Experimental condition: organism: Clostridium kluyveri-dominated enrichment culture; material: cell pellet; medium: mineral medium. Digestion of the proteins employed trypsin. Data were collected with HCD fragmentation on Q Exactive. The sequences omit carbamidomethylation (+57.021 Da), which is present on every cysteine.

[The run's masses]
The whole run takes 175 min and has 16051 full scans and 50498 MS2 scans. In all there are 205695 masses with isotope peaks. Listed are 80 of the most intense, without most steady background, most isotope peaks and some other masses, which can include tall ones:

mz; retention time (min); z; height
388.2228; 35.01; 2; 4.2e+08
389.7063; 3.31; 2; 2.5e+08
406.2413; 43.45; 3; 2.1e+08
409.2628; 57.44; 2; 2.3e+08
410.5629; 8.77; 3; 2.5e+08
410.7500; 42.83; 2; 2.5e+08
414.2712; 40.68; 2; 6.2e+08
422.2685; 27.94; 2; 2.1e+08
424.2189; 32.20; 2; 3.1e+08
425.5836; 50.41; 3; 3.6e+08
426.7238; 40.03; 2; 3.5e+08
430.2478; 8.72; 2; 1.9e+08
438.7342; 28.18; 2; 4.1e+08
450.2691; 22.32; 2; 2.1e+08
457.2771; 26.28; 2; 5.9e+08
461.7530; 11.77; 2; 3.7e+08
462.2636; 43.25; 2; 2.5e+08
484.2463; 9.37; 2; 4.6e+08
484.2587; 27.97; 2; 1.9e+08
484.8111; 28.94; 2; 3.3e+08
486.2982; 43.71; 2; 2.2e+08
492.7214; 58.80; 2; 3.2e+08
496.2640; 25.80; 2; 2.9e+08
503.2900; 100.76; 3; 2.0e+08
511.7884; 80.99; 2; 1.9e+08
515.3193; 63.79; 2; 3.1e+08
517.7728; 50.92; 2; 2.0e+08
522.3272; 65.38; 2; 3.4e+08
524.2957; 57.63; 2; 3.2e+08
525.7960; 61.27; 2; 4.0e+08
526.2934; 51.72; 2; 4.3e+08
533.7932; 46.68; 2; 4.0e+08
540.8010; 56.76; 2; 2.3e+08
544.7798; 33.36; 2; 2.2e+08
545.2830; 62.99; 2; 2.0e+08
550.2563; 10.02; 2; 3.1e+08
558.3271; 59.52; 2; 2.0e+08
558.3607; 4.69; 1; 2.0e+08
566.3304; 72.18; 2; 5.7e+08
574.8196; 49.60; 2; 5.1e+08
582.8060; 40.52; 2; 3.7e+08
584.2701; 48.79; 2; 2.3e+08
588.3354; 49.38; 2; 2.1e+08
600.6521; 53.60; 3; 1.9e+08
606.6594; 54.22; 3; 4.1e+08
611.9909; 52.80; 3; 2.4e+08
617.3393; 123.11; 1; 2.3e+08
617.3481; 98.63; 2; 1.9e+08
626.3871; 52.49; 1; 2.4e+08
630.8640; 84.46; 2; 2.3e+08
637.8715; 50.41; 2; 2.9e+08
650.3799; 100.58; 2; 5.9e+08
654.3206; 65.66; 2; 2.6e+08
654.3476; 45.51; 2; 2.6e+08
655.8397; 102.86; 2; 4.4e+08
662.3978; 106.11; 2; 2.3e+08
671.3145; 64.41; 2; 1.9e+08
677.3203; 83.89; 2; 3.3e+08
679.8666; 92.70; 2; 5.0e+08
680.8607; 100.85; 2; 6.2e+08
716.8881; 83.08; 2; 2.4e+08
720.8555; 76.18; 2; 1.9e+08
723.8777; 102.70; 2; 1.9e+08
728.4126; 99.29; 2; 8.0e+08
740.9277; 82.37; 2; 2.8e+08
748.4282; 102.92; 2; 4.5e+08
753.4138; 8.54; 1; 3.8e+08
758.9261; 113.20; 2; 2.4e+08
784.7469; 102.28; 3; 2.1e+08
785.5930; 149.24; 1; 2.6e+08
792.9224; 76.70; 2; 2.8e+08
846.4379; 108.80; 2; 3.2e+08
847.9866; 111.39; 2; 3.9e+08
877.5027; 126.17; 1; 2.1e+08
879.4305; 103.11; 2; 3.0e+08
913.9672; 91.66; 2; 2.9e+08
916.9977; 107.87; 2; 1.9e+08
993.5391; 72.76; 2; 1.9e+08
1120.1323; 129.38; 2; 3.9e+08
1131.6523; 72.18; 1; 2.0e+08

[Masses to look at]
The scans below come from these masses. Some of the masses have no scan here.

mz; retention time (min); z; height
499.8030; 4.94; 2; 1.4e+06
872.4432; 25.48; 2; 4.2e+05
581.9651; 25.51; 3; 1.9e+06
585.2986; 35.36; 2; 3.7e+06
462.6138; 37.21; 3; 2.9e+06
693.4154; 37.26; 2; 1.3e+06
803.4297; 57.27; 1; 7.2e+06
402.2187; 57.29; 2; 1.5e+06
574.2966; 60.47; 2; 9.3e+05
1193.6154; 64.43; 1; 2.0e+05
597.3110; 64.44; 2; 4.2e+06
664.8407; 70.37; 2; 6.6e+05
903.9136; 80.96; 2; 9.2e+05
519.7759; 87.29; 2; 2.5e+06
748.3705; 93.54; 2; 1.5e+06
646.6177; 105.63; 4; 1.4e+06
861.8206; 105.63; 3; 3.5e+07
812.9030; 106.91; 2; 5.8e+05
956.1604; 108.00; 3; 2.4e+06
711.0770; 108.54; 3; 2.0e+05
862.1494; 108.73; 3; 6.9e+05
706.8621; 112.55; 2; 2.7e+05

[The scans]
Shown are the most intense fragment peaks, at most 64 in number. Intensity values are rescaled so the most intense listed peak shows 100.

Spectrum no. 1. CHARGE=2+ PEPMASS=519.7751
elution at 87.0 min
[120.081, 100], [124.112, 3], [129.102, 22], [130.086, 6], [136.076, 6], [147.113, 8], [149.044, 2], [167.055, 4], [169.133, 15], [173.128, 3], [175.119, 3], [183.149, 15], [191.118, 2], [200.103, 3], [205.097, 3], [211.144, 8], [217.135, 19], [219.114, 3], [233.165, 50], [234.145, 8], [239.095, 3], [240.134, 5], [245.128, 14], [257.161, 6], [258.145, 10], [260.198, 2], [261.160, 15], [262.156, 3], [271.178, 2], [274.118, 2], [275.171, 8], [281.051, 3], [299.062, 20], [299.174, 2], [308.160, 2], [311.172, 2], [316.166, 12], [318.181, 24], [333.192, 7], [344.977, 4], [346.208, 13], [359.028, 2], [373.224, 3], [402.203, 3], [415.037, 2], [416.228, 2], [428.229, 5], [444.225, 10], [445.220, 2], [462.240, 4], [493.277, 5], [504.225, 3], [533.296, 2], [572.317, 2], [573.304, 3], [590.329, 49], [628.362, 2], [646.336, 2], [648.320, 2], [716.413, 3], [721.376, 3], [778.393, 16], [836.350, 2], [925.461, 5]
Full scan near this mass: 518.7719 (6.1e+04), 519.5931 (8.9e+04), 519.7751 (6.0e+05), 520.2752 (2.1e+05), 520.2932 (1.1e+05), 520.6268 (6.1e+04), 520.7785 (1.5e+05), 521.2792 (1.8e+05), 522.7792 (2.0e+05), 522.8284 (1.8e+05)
What each peak is:
120.081  Imm-F
129.102  y1-H2O
130.086  y1-NH3
147.113  y1
191.118  int FA-CO
200.103  int AQ
205.097  int FG
217.135  int PF-CO
219.114  int FA
233.165  a2
245.128  int PF
257.161  y2-H2O
258.145  y2-NH3
261.160  b2
275.171  y2
316.166  int PFA
318.181  b3
346.208  y3
444.225  int PFAQ
493.277  y4
573.304  y5-NH3
590.329  y5
721.376  y6
778.393  y7
925.461  y8
Hits:
1. LFGMPFAQK, probability 0.99

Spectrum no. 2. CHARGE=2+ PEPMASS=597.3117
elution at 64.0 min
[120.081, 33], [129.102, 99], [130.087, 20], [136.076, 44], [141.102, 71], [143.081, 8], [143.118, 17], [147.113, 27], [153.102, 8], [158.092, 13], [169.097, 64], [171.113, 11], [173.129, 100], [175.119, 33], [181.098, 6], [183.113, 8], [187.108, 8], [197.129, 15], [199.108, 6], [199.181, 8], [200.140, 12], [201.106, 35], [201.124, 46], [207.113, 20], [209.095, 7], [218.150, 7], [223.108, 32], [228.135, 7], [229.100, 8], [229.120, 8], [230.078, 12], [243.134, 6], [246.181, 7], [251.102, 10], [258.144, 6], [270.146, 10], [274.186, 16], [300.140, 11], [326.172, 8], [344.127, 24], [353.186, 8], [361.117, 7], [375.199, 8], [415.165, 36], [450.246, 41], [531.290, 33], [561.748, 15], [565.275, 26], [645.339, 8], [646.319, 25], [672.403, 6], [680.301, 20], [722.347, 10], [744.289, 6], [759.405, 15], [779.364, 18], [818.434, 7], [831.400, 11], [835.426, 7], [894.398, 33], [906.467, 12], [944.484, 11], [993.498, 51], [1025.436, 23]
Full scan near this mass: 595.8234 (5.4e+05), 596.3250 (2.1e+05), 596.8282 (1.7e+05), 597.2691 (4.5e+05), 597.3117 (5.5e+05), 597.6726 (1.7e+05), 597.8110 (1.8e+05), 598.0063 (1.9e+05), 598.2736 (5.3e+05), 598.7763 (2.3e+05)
What each peak is:
120.081  Imm-F
158.092  y1-NH3
173.129  a2
175.119  y1
183.113  b2-H2O
201.124  b2
270.146  b3-H2O
274.186  y2
531.290  y5
646.319  y6
759.405  y7
906.467  y8
993.498  y9
Hits:
1. TVSFIDAGEVR, probability 0.99

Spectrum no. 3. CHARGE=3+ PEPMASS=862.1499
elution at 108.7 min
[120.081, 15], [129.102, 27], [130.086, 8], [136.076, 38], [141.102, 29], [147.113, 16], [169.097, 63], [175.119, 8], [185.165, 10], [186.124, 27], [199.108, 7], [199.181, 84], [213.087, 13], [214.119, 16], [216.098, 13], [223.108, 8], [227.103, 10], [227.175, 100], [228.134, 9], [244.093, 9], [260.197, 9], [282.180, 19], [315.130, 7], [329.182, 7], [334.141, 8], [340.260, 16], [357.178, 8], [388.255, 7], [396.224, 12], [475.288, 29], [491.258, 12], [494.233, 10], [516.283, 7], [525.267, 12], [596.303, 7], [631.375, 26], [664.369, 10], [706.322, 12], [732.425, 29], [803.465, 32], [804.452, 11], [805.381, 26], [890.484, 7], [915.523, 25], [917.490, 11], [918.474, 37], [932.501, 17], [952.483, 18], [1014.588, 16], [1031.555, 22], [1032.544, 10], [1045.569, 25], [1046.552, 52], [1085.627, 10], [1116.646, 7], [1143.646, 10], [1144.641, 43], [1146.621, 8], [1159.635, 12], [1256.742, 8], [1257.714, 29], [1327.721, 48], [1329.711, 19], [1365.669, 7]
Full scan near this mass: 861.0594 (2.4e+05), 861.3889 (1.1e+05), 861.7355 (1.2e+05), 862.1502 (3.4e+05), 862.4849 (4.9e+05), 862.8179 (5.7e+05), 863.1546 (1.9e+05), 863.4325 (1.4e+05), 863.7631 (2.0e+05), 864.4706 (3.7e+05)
What each peak is:
129.102  y1-H2O
130.086  y1-NH3
141.102  int PA-CO
147.113  y1
169.097  int PA
199.181  a2
213.087  int PN(deam)
216.098  int SQ
227.175  b2
228.134  int QV
244.093  int NE
260.197  y2
282.180  int IPA
315.130  int NEA
329.182  int SQL
340.260  b3
357.178  int EQV
388.255  y3
396.224  int PAIN
475.288  y4
494.233  int VHEQ
525.267  int PAINE
596.303  int PAINEA
631.375  y6
664.369  y13++
732.425  y7
803.465  y8
890.484  y17-NH3++
932.501  y9
1045.569  b9
1046.552  y10
1116.646  a10
1144.641  b10
1159.635  y11
1257.714  b11
1327.721  y13
Hits:
1. LLLPN(deam)VHEQVIPAINEATGVSQLK, probability 0.80
2. LLLPNVHEQ(deam)VIPAINEATGVSQLK, probability 0.10
Positional isomers that this scan does not fully resolve.

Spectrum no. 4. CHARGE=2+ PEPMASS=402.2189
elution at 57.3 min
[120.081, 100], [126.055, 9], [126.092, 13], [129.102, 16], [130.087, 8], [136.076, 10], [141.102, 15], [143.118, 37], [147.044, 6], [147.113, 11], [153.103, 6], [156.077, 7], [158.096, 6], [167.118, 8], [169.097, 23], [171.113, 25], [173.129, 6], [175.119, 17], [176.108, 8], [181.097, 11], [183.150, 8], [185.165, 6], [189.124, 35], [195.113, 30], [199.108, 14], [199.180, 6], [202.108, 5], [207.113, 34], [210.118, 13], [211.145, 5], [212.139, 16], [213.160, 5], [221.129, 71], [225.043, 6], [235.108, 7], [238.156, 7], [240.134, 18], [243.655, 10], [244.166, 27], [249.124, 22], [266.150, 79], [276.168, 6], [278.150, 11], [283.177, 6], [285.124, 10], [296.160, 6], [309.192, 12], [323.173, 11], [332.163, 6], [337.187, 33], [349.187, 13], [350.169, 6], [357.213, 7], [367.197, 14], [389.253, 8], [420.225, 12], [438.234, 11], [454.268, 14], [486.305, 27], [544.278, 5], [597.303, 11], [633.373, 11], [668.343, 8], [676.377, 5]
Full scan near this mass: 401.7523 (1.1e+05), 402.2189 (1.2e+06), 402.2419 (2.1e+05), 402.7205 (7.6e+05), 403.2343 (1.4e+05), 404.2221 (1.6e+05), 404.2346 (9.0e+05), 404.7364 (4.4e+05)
What each peak is:
120.081  Imm-F
171.113  y2-H2O
189.124  y2
221.129  a2
240.134  int PAA
249.124  b2
266.150  int PPA
278.150  int TPP-H2O
296.160  int TPP
332.163  b3-H2O
337.187  int PPAA
350.169  b3
357.213  y4
367.197  int TPPA
454.268  y5
544.278  b5
597.303  b6-H2O
668.343  b7-H2O
Hits:
1. TFTPPAAV, probability 0.95

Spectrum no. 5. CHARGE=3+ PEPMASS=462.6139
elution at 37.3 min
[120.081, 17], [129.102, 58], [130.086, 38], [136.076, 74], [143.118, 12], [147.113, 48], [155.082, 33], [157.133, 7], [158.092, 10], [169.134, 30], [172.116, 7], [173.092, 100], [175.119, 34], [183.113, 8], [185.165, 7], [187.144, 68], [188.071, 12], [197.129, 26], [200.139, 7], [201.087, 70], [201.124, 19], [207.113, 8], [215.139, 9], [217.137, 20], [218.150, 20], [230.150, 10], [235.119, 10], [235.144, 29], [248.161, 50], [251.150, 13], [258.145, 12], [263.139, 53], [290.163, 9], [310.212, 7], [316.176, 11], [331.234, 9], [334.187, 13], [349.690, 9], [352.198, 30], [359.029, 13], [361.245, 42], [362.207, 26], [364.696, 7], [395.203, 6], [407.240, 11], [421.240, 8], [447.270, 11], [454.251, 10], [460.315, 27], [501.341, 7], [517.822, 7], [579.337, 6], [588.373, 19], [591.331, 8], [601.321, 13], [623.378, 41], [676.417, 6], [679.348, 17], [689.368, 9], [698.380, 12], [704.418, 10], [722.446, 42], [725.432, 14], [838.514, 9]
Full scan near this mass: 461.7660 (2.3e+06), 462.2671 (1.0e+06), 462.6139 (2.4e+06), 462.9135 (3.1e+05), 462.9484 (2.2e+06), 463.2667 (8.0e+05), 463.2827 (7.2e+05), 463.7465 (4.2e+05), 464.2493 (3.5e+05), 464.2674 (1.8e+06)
What each peak is:
129.102  y1-H2O
130.086  y1-NH3
147.113  y1
187.144  a2
197.129  b2-H2O
200.139  y2-H2O
201.124  y2-NH3
215.139  b2
218.150  y2
258.145  int SGI
310.212  int PVI
331.234  y3
334.187  b3-H2O
352.198  b3
395.203  int IHSG
447.270  int LHPV
501.341  y5
517.822  y10++
588.373  y6
725.432  y7
838.514  y8
Hits:
1. TLHPVIHSGILAK, probability 0.99

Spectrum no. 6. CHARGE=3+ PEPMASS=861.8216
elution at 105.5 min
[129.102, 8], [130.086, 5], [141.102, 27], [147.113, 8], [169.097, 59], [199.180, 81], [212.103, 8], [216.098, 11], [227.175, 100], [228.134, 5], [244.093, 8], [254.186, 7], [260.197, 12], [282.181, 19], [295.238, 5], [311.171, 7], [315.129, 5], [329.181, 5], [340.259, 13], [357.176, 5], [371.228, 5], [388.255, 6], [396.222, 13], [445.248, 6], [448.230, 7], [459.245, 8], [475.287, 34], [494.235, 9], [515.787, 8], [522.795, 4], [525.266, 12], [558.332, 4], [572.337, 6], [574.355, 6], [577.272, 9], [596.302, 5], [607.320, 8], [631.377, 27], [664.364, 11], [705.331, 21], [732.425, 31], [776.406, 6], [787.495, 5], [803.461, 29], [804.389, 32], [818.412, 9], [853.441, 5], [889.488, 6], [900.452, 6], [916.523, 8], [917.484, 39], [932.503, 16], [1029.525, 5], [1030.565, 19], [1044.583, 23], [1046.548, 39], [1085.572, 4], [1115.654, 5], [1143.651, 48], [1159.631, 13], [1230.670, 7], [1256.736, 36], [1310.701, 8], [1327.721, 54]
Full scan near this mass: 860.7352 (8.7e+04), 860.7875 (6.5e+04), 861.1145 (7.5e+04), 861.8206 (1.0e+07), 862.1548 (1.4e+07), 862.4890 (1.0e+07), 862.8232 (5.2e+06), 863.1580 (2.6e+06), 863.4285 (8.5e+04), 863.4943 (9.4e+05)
What each peak is:
129.102  y1-H2O
130.086  y1-NH3
141.102  int PA-CO
147.113  y1
169.097  int PA
199.180  a2
212.103  int PN
216.098  int SQ
227.175  b2
228.134  int QV
244.093  int NE
260.197  y2
282.181  int IPA
311.171  int PNV
315.129  int NEA
329.181  int SQL
340.259  b3
357.176  int EQV
371.228  y3-NH3
388.255  y3
396.222  int PAIN
448.230  int PNVH
475.287  y4
494.235  int VHEQ
522.795  b9++
525.266  int PAINE
574.355  y5
577.272  int PNVHE
596.302  int PAINEA
607.320  y12-NH3++
631.377  y6
664.364  y13++
705.331  int PNVHEQ
732.425  y7
803.461  y8
916.523  b8
932.503  y9
1029.525  y10-NH3
1044.583  b9
1046.548  y10
1115.654  a10
1143.651  b10
1159.631  y11
1230.670  y12
1256.736  b11
1310.701  y13-NH3
1327.721  y13
Hits:
1. LLLPNVHEQVIPAINEATGVSQLK, probability 0.99

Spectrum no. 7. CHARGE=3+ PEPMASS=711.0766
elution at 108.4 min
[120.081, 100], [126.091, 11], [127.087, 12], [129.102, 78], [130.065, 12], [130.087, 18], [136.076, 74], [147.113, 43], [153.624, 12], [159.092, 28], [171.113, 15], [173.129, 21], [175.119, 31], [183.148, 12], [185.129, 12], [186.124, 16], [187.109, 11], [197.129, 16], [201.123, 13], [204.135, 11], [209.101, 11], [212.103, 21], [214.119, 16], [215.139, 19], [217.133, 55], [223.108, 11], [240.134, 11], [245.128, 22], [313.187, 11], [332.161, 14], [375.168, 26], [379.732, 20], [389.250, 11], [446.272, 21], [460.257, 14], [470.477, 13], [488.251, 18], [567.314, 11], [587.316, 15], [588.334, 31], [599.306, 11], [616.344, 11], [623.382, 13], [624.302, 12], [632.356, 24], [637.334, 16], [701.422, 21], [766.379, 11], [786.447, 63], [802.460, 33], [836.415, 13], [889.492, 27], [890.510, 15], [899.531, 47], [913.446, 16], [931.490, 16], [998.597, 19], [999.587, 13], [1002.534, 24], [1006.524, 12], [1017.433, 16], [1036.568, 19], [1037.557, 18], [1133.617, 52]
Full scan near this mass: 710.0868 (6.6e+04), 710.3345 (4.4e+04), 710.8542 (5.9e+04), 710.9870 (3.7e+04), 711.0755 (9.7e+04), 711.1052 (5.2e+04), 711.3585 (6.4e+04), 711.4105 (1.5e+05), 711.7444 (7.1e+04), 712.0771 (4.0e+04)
What each peak is:
120.081  Imm-F
129.102  y1-H2O
130.087  y1-NH3
136.076  Imm-Y
147.113  y1
171.113  b2
185.129  int IA
197.129  int VP
212.103  int PN
215.139  int TI
217.133  int PF-CO
245.128  int PF
313.187  int IAQ
332.161  int PFS
375.168  int PNY
488.251  int PNYI
567.314  y10++
587.316  int PNYIV
588.334  y5
623.382  b6
701.422  y6
786.447  b7
802.460  y7
889.492  y8
899.531  b8
998.597  b9
1036.568  y9
1133.617  y10
Hits:
1. IGLKPNYIVPFSTIAQLEK, probability 0.99

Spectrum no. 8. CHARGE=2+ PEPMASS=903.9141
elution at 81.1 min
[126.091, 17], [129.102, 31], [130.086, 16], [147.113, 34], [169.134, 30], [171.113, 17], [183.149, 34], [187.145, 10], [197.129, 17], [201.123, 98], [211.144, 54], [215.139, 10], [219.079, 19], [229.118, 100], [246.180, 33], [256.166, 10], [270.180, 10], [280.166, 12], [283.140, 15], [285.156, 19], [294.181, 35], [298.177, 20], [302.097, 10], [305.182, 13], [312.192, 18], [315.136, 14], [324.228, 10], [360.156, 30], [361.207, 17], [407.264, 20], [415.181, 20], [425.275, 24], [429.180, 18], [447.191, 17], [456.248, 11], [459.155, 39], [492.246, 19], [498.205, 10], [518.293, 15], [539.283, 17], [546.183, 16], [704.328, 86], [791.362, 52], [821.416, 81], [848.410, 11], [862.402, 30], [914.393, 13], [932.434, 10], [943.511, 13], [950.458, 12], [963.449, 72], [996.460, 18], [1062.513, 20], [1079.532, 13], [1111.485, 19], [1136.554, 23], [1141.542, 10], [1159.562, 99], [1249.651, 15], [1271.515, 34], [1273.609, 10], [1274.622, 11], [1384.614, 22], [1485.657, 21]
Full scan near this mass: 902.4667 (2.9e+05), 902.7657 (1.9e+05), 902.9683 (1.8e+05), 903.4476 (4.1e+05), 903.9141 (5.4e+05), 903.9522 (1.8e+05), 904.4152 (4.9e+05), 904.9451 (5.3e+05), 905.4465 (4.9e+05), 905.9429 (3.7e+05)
What each peak is:
129.102  y1-H2O
130.086  y1-NH3
147.113  y1
169.134  int PV-CO
197.129  int PV
201.123  a2
219.079  int MS
229.118  b2
246.180  y2
280.166  int PVT-H2O
298.177  int PVT
360.156  b3
361.207  y3
429.180  b4-H2O
447.191  b4
456.248  int PVTAS
459.155  int PDMD
492.246  y4
704.328  y6
791.362  y7
862.402  y8
963.449  y9
1062.513  y10
1141.542  y11-H2O
1159.562  y11
1273.609  y12
1274.622  y12 isotope
Hits:
1. DIMSSNPVTASPDMDVK, probability 0.99

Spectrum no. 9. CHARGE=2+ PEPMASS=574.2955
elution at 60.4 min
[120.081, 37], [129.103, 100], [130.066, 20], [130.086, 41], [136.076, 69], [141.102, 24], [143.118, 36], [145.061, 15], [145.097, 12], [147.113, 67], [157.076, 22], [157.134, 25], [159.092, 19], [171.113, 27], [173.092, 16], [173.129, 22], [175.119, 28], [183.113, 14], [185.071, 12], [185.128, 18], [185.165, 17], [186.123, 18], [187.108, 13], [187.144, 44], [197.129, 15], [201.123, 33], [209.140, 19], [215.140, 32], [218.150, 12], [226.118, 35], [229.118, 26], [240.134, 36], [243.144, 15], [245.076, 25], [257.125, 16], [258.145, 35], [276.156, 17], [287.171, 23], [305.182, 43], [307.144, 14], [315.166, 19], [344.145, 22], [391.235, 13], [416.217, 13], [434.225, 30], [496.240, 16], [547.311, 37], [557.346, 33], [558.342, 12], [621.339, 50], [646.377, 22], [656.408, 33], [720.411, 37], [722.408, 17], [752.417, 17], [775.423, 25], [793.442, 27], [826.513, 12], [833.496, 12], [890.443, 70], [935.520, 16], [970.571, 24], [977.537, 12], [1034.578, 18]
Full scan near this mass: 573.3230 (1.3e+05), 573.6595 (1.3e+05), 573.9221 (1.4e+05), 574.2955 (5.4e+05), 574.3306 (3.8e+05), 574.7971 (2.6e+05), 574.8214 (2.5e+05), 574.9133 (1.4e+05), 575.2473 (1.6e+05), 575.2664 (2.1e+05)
What each peak is:
129.103  y1-H2O
130.086  y1-NH3
145.061  b2
147.113  y1
201.123  y2-NH3
218.150  y2
240.134  b3-H2O
258.145  b3
287.171  y3-H2O
305.182  y3
344.145  int DEV
416.217  y4-H2O
434.225  y4
547.311  y5
646.377  y6
775.423  y7
890.443  y8
Hits:
1. GSIDEVIESAK, probability 0.99

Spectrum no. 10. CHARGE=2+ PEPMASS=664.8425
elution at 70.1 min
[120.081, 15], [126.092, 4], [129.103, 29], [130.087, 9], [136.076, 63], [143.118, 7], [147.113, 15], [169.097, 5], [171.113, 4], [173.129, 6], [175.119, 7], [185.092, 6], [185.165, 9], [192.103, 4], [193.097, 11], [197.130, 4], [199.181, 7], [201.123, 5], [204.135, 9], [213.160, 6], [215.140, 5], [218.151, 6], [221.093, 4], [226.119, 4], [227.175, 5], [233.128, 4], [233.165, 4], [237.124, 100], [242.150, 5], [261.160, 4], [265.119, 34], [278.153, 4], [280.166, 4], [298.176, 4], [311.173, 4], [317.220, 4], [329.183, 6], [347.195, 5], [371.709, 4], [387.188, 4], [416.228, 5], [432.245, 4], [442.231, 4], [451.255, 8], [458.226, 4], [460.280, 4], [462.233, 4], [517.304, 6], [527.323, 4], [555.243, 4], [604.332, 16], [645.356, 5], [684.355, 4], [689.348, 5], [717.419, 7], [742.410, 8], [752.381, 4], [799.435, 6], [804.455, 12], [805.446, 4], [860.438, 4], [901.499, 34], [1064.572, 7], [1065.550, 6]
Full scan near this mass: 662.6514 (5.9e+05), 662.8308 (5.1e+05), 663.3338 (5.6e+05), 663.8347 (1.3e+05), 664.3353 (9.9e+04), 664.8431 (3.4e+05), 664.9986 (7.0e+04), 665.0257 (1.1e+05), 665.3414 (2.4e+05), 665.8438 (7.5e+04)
What each peak is:
129.103  y1-H2O
130.087  y1-NH3
136.076  Imm-Y
143.118  int GI-CO
147.113  y1
171.113  int GI
185.092  int PS
201.123  y2-NH3
218.151  y2
237.124  a2
265.119  b2
280.166  int PSI-H2O
298.176  int PSI
329.183  y3-H2O
347.195  y3
387.188  int SGIE
442.231  int PSISG
451.255  y9++
460.280  y4
517.304  y5
604.332  y6
717.419  y7
804.455  y8
901.499  y9
1064.572  y10
Hits:
1. TYYPSISGIEAK, probability 0.99

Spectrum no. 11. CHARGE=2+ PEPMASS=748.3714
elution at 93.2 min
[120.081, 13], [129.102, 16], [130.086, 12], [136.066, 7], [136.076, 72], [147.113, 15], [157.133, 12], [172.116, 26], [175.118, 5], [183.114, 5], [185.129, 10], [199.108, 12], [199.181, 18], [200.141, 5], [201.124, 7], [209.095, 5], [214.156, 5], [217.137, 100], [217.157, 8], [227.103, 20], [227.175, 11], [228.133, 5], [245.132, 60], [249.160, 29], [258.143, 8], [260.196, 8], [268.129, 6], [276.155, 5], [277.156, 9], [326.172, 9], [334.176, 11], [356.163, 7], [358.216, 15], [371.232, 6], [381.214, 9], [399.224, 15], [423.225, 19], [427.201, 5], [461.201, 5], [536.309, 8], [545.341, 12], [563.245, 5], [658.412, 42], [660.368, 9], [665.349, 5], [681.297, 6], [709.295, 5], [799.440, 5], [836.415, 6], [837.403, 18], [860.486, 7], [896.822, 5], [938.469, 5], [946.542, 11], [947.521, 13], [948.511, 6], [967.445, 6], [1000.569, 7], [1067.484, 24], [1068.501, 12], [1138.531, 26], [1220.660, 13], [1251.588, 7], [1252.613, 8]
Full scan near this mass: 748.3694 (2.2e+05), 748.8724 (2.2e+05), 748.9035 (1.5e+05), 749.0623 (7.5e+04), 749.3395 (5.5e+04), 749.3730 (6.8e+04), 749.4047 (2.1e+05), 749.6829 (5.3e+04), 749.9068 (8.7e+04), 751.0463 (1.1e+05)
What each peak is:
120.081  Imm-F
129.102  y1-H2O
130.086  y1-NH3
147.113  y1
217.137  a2
245.132  b2
258.143  y2-H2O
276.155  y2
358.216  b3
423.225  y3
536.309  y4
665.349  y5
837.403  y7
1067.484  y9
1138.531  y10
Hits:
1. MLIATEGDELFEK, probability 0.99

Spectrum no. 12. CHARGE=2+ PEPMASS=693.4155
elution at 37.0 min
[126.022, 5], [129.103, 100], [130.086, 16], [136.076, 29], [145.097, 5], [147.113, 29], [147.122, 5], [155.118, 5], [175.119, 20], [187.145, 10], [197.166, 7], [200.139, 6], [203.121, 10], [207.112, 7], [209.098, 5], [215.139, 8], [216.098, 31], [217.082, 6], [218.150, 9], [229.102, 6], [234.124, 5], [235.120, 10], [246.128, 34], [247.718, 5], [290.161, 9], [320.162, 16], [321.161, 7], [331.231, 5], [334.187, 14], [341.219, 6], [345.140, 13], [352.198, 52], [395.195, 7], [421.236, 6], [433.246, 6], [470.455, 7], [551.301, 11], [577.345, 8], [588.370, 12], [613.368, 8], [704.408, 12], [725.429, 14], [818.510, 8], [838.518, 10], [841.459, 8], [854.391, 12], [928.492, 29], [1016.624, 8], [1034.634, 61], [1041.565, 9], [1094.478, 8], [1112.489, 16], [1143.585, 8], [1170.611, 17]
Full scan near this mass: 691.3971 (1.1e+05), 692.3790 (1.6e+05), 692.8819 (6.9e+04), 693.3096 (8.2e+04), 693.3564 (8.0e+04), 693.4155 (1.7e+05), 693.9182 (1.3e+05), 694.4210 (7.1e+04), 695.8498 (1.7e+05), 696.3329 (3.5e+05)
Same neutral mass as scan 5, at another charge and at about the same time. Shared peaks include that scan's b2, b3, y1, y2, y3, y6, y7 and y8.
What each peak is:
129.103  y1-H2O
130.086  y1-NH3
147.113  y1
187.145  a2
200.139  y2-H2O
215.139  b2
218.150  y2
331.231  y3
334.187  b3-H2O
352.198  b3
577.345  y11-H2O++
588.370  y6
725.429  y7
838.518  y8
1016.624  y10-H2O
1034.634  y10
Hits:
1. TLHPVIHSGILAK, probability 0.99

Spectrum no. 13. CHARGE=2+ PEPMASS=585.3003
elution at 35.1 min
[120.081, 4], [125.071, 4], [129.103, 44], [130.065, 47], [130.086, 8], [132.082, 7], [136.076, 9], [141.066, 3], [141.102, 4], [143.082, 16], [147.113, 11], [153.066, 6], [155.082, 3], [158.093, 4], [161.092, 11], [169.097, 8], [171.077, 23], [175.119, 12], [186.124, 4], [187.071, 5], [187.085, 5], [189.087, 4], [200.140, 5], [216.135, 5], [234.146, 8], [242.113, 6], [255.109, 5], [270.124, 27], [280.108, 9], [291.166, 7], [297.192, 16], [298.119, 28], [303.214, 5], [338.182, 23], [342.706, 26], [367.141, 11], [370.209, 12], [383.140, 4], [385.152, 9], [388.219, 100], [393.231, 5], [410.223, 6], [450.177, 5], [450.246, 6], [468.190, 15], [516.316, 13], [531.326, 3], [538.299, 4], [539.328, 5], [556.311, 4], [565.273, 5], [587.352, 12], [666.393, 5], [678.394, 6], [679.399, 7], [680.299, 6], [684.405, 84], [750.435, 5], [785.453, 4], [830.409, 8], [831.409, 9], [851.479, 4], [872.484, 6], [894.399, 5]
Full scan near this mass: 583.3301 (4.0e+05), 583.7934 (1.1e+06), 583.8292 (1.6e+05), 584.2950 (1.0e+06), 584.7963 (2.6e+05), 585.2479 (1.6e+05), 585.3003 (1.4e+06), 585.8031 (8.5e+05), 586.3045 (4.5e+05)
What each peak is:
129.103  y1-H2O
130.086  y1-NH3
141.102  int PA-CO
147.113  y1
155.082  int PG
161.092  int ST-CO
169.097  int PA
171.077  int ST-H2O
189.087  int ST
200.140  int AK
216.135  y2-H2O
234.146  y2
242.113  int PGS
270.124  a2
280.108  b2-H2O
291.166  y3
297.192  int PAK
298.119  b2
342.706  y7++
367.141  b3-H2O
370.209  y4-H2O
385.152  b3
388.219  y4
393.231  y8++
468.190  b4-H2O
516.316  y5
538.299  int PAKPGS
587.352  y6
666.393  y7-H2O
684.405  y7
785.453  y8
872.484  y9
Hits:
1. (pyro)-QWSTPAKPGSK, probability 0.99

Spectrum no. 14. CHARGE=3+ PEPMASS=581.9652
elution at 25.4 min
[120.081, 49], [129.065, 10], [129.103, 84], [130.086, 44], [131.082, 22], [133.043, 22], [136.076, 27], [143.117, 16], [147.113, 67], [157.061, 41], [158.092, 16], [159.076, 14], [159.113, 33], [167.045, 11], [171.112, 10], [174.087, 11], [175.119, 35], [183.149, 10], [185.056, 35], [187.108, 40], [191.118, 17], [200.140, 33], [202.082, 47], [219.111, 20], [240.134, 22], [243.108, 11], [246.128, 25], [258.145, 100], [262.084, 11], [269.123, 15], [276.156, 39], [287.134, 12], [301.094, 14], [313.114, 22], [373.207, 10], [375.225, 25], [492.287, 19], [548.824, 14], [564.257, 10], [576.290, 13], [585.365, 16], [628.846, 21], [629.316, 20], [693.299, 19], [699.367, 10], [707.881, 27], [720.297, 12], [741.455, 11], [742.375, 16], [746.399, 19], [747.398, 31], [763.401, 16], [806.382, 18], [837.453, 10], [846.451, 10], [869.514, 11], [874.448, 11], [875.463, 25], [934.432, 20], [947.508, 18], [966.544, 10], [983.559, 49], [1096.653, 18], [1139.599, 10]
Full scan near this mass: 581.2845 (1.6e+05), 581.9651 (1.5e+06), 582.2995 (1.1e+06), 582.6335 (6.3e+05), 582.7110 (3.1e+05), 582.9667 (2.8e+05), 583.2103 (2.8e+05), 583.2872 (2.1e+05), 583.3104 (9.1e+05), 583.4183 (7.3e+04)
What each peak is:
129.103  y1-H2O
130.086  y1-NH3
131.082  int GT-CO
133.043  Imm-C(cam)
147.113  y1
159.076  int GT
174.087  a2
185.056  b2-NH3
202.082  b2
243.108  int NQ
258.145  y2-H2O
262.084  int TC
269.123  int QGT-H2O
276.156  y2
287.134  int QGT
313.114  b3-NH3
375.225  y3
492.287  y8++
548.824  y9++
576.290  precursor-NH3+++
585.365  y5
628.846  y10++
699.367  y12-NH3++
707.881  y12++
741.455  y6
763.401  y13-NH3++
869.514  y7
966.544  y8-NH3
983.559  y8
1096.653  y9
Hits:
1. SNQGTCINQRPIVEK, probability 0.99

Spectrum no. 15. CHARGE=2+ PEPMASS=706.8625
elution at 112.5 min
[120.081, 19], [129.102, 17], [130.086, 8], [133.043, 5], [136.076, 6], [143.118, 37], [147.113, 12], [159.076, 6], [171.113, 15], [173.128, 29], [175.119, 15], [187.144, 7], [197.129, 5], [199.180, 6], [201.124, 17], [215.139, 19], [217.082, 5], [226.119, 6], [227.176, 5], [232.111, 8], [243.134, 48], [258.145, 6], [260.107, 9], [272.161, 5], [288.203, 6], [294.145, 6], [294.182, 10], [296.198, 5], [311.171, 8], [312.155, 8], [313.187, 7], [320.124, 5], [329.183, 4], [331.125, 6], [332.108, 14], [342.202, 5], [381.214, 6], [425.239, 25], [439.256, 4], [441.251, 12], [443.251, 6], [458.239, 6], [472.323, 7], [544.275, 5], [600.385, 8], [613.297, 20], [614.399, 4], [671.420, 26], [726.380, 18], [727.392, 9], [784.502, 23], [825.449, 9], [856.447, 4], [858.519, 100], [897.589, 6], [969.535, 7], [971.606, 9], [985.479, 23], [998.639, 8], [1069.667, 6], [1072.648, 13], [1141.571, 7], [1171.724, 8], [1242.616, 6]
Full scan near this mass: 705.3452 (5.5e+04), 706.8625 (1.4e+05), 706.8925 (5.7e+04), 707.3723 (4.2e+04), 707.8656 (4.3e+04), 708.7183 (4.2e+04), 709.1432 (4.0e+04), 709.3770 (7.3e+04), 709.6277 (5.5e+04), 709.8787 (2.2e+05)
What each peak is:
120.081  Imm-F
129.102  y1-H2O
130.086  y1-NH3
133.043  Imm-C(cam)
143.118  a2
147.113  y1
171.113  b2
258.145  int TGV
272.161  b3
294.182  y2
311.171  b4-H2O
320.124  int GDF
329.183  b4
441.251  y3
613.297  y5
726.380  y6
825.449  y7
985.479  y8
1141.571  y10
1242.616  y11
Hits:
1. GITGVCVLGDFFK, probability 0.99
Another precursor seems to contribute: IEVTIPFGGVILR (2+, m/z 707.43): y1 175.119, b2 243.134, y2 288.203, b3 342.202, b4 443.251, y6 614.399, y8 858.519, y9 971.606, y10 1072.648, y11 1171.724

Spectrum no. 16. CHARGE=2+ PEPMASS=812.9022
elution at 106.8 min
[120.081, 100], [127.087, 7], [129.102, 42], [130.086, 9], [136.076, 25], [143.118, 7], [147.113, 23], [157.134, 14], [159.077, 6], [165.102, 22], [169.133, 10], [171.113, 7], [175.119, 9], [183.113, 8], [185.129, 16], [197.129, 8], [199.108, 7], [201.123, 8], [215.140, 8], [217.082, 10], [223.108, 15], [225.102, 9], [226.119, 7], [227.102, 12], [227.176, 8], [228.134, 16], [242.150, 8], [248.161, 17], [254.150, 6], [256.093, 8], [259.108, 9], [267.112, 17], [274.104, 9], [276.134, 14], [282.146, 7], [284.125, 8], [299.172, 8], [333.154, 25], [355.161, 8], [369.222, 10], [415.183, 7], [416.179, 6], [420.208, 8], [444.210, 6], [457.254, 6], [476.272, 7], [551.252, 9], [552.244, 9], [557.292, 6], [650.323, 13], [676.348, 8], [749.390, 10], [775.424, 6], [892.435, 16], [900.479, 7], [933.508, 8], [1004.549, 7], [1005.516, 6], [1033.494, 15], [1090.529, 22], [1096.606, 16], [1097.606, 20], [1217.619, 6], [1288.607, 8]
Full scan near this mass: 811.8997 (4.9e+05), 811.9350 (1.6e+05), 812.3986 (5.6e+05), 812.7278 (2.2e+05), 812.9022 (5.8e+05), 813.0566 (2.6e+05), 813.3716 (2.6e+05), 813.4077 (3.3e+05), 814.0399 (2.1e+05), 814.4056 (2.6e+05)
What each peak is:
120.081  Imm-F
129.102  y1-H2O
130.086  y1-NH3
147.113  y1
242.150  int GLA
248.161  y2
259.108  b2-NH3
276.134  b2
299.172  int QGL
333.154  b3
476.272  y4
676.348  y6
775.424  y7
1090.529  y9-H2O
Hits:
1. FQGLAWM(ox)VAELDTK, probability 0.98

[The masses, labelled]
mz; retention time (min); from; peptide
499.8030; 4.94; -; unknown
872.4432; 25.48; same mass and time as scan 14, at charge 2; SNQGTCINQRPIVEK
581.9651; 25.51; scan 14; SNQGTCINQRPIVEK
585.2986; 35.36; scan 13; (pyro)-QWSTPAKPGSK
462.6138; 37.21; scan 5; TLHPVIHSGILAK
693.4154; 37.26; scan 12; TLHPVIHSGILAK
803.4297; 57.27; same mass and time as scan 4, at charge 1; TFTPPAAV
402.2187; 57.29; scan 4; TFTPPAAV
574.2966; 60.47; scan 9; GSIDEVIESAK
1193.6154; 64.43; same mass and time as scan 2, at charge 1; TVSFIDAGEVR
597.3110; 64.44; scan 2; TVSFIDAGEVR
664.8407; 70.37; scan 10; TYYPSISGIEAK
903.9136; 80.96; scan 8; DIMSSNPVTASPDMDVK
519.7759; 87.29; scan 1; LFGMPFAQK
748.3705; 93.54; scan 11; MLIATEGDELFEK
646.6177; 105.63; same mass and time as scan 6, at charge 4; LLLPNVHEQVIPAINEATGVSQLK
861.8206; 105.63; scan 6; LLLPNVHEQVIPAINEATGVSQLK
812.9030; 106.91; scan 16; FQGLAWM(ox)VAELDTK
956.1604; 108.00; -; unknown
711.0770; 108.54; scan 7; IGLKPNYIVPFSTIAQLEK
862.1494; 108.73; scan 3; LLLPN(deam)VHEQVIPAINEATGVSQLK (site uncertain)
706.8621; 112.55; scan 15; GITGVCVLGDFFK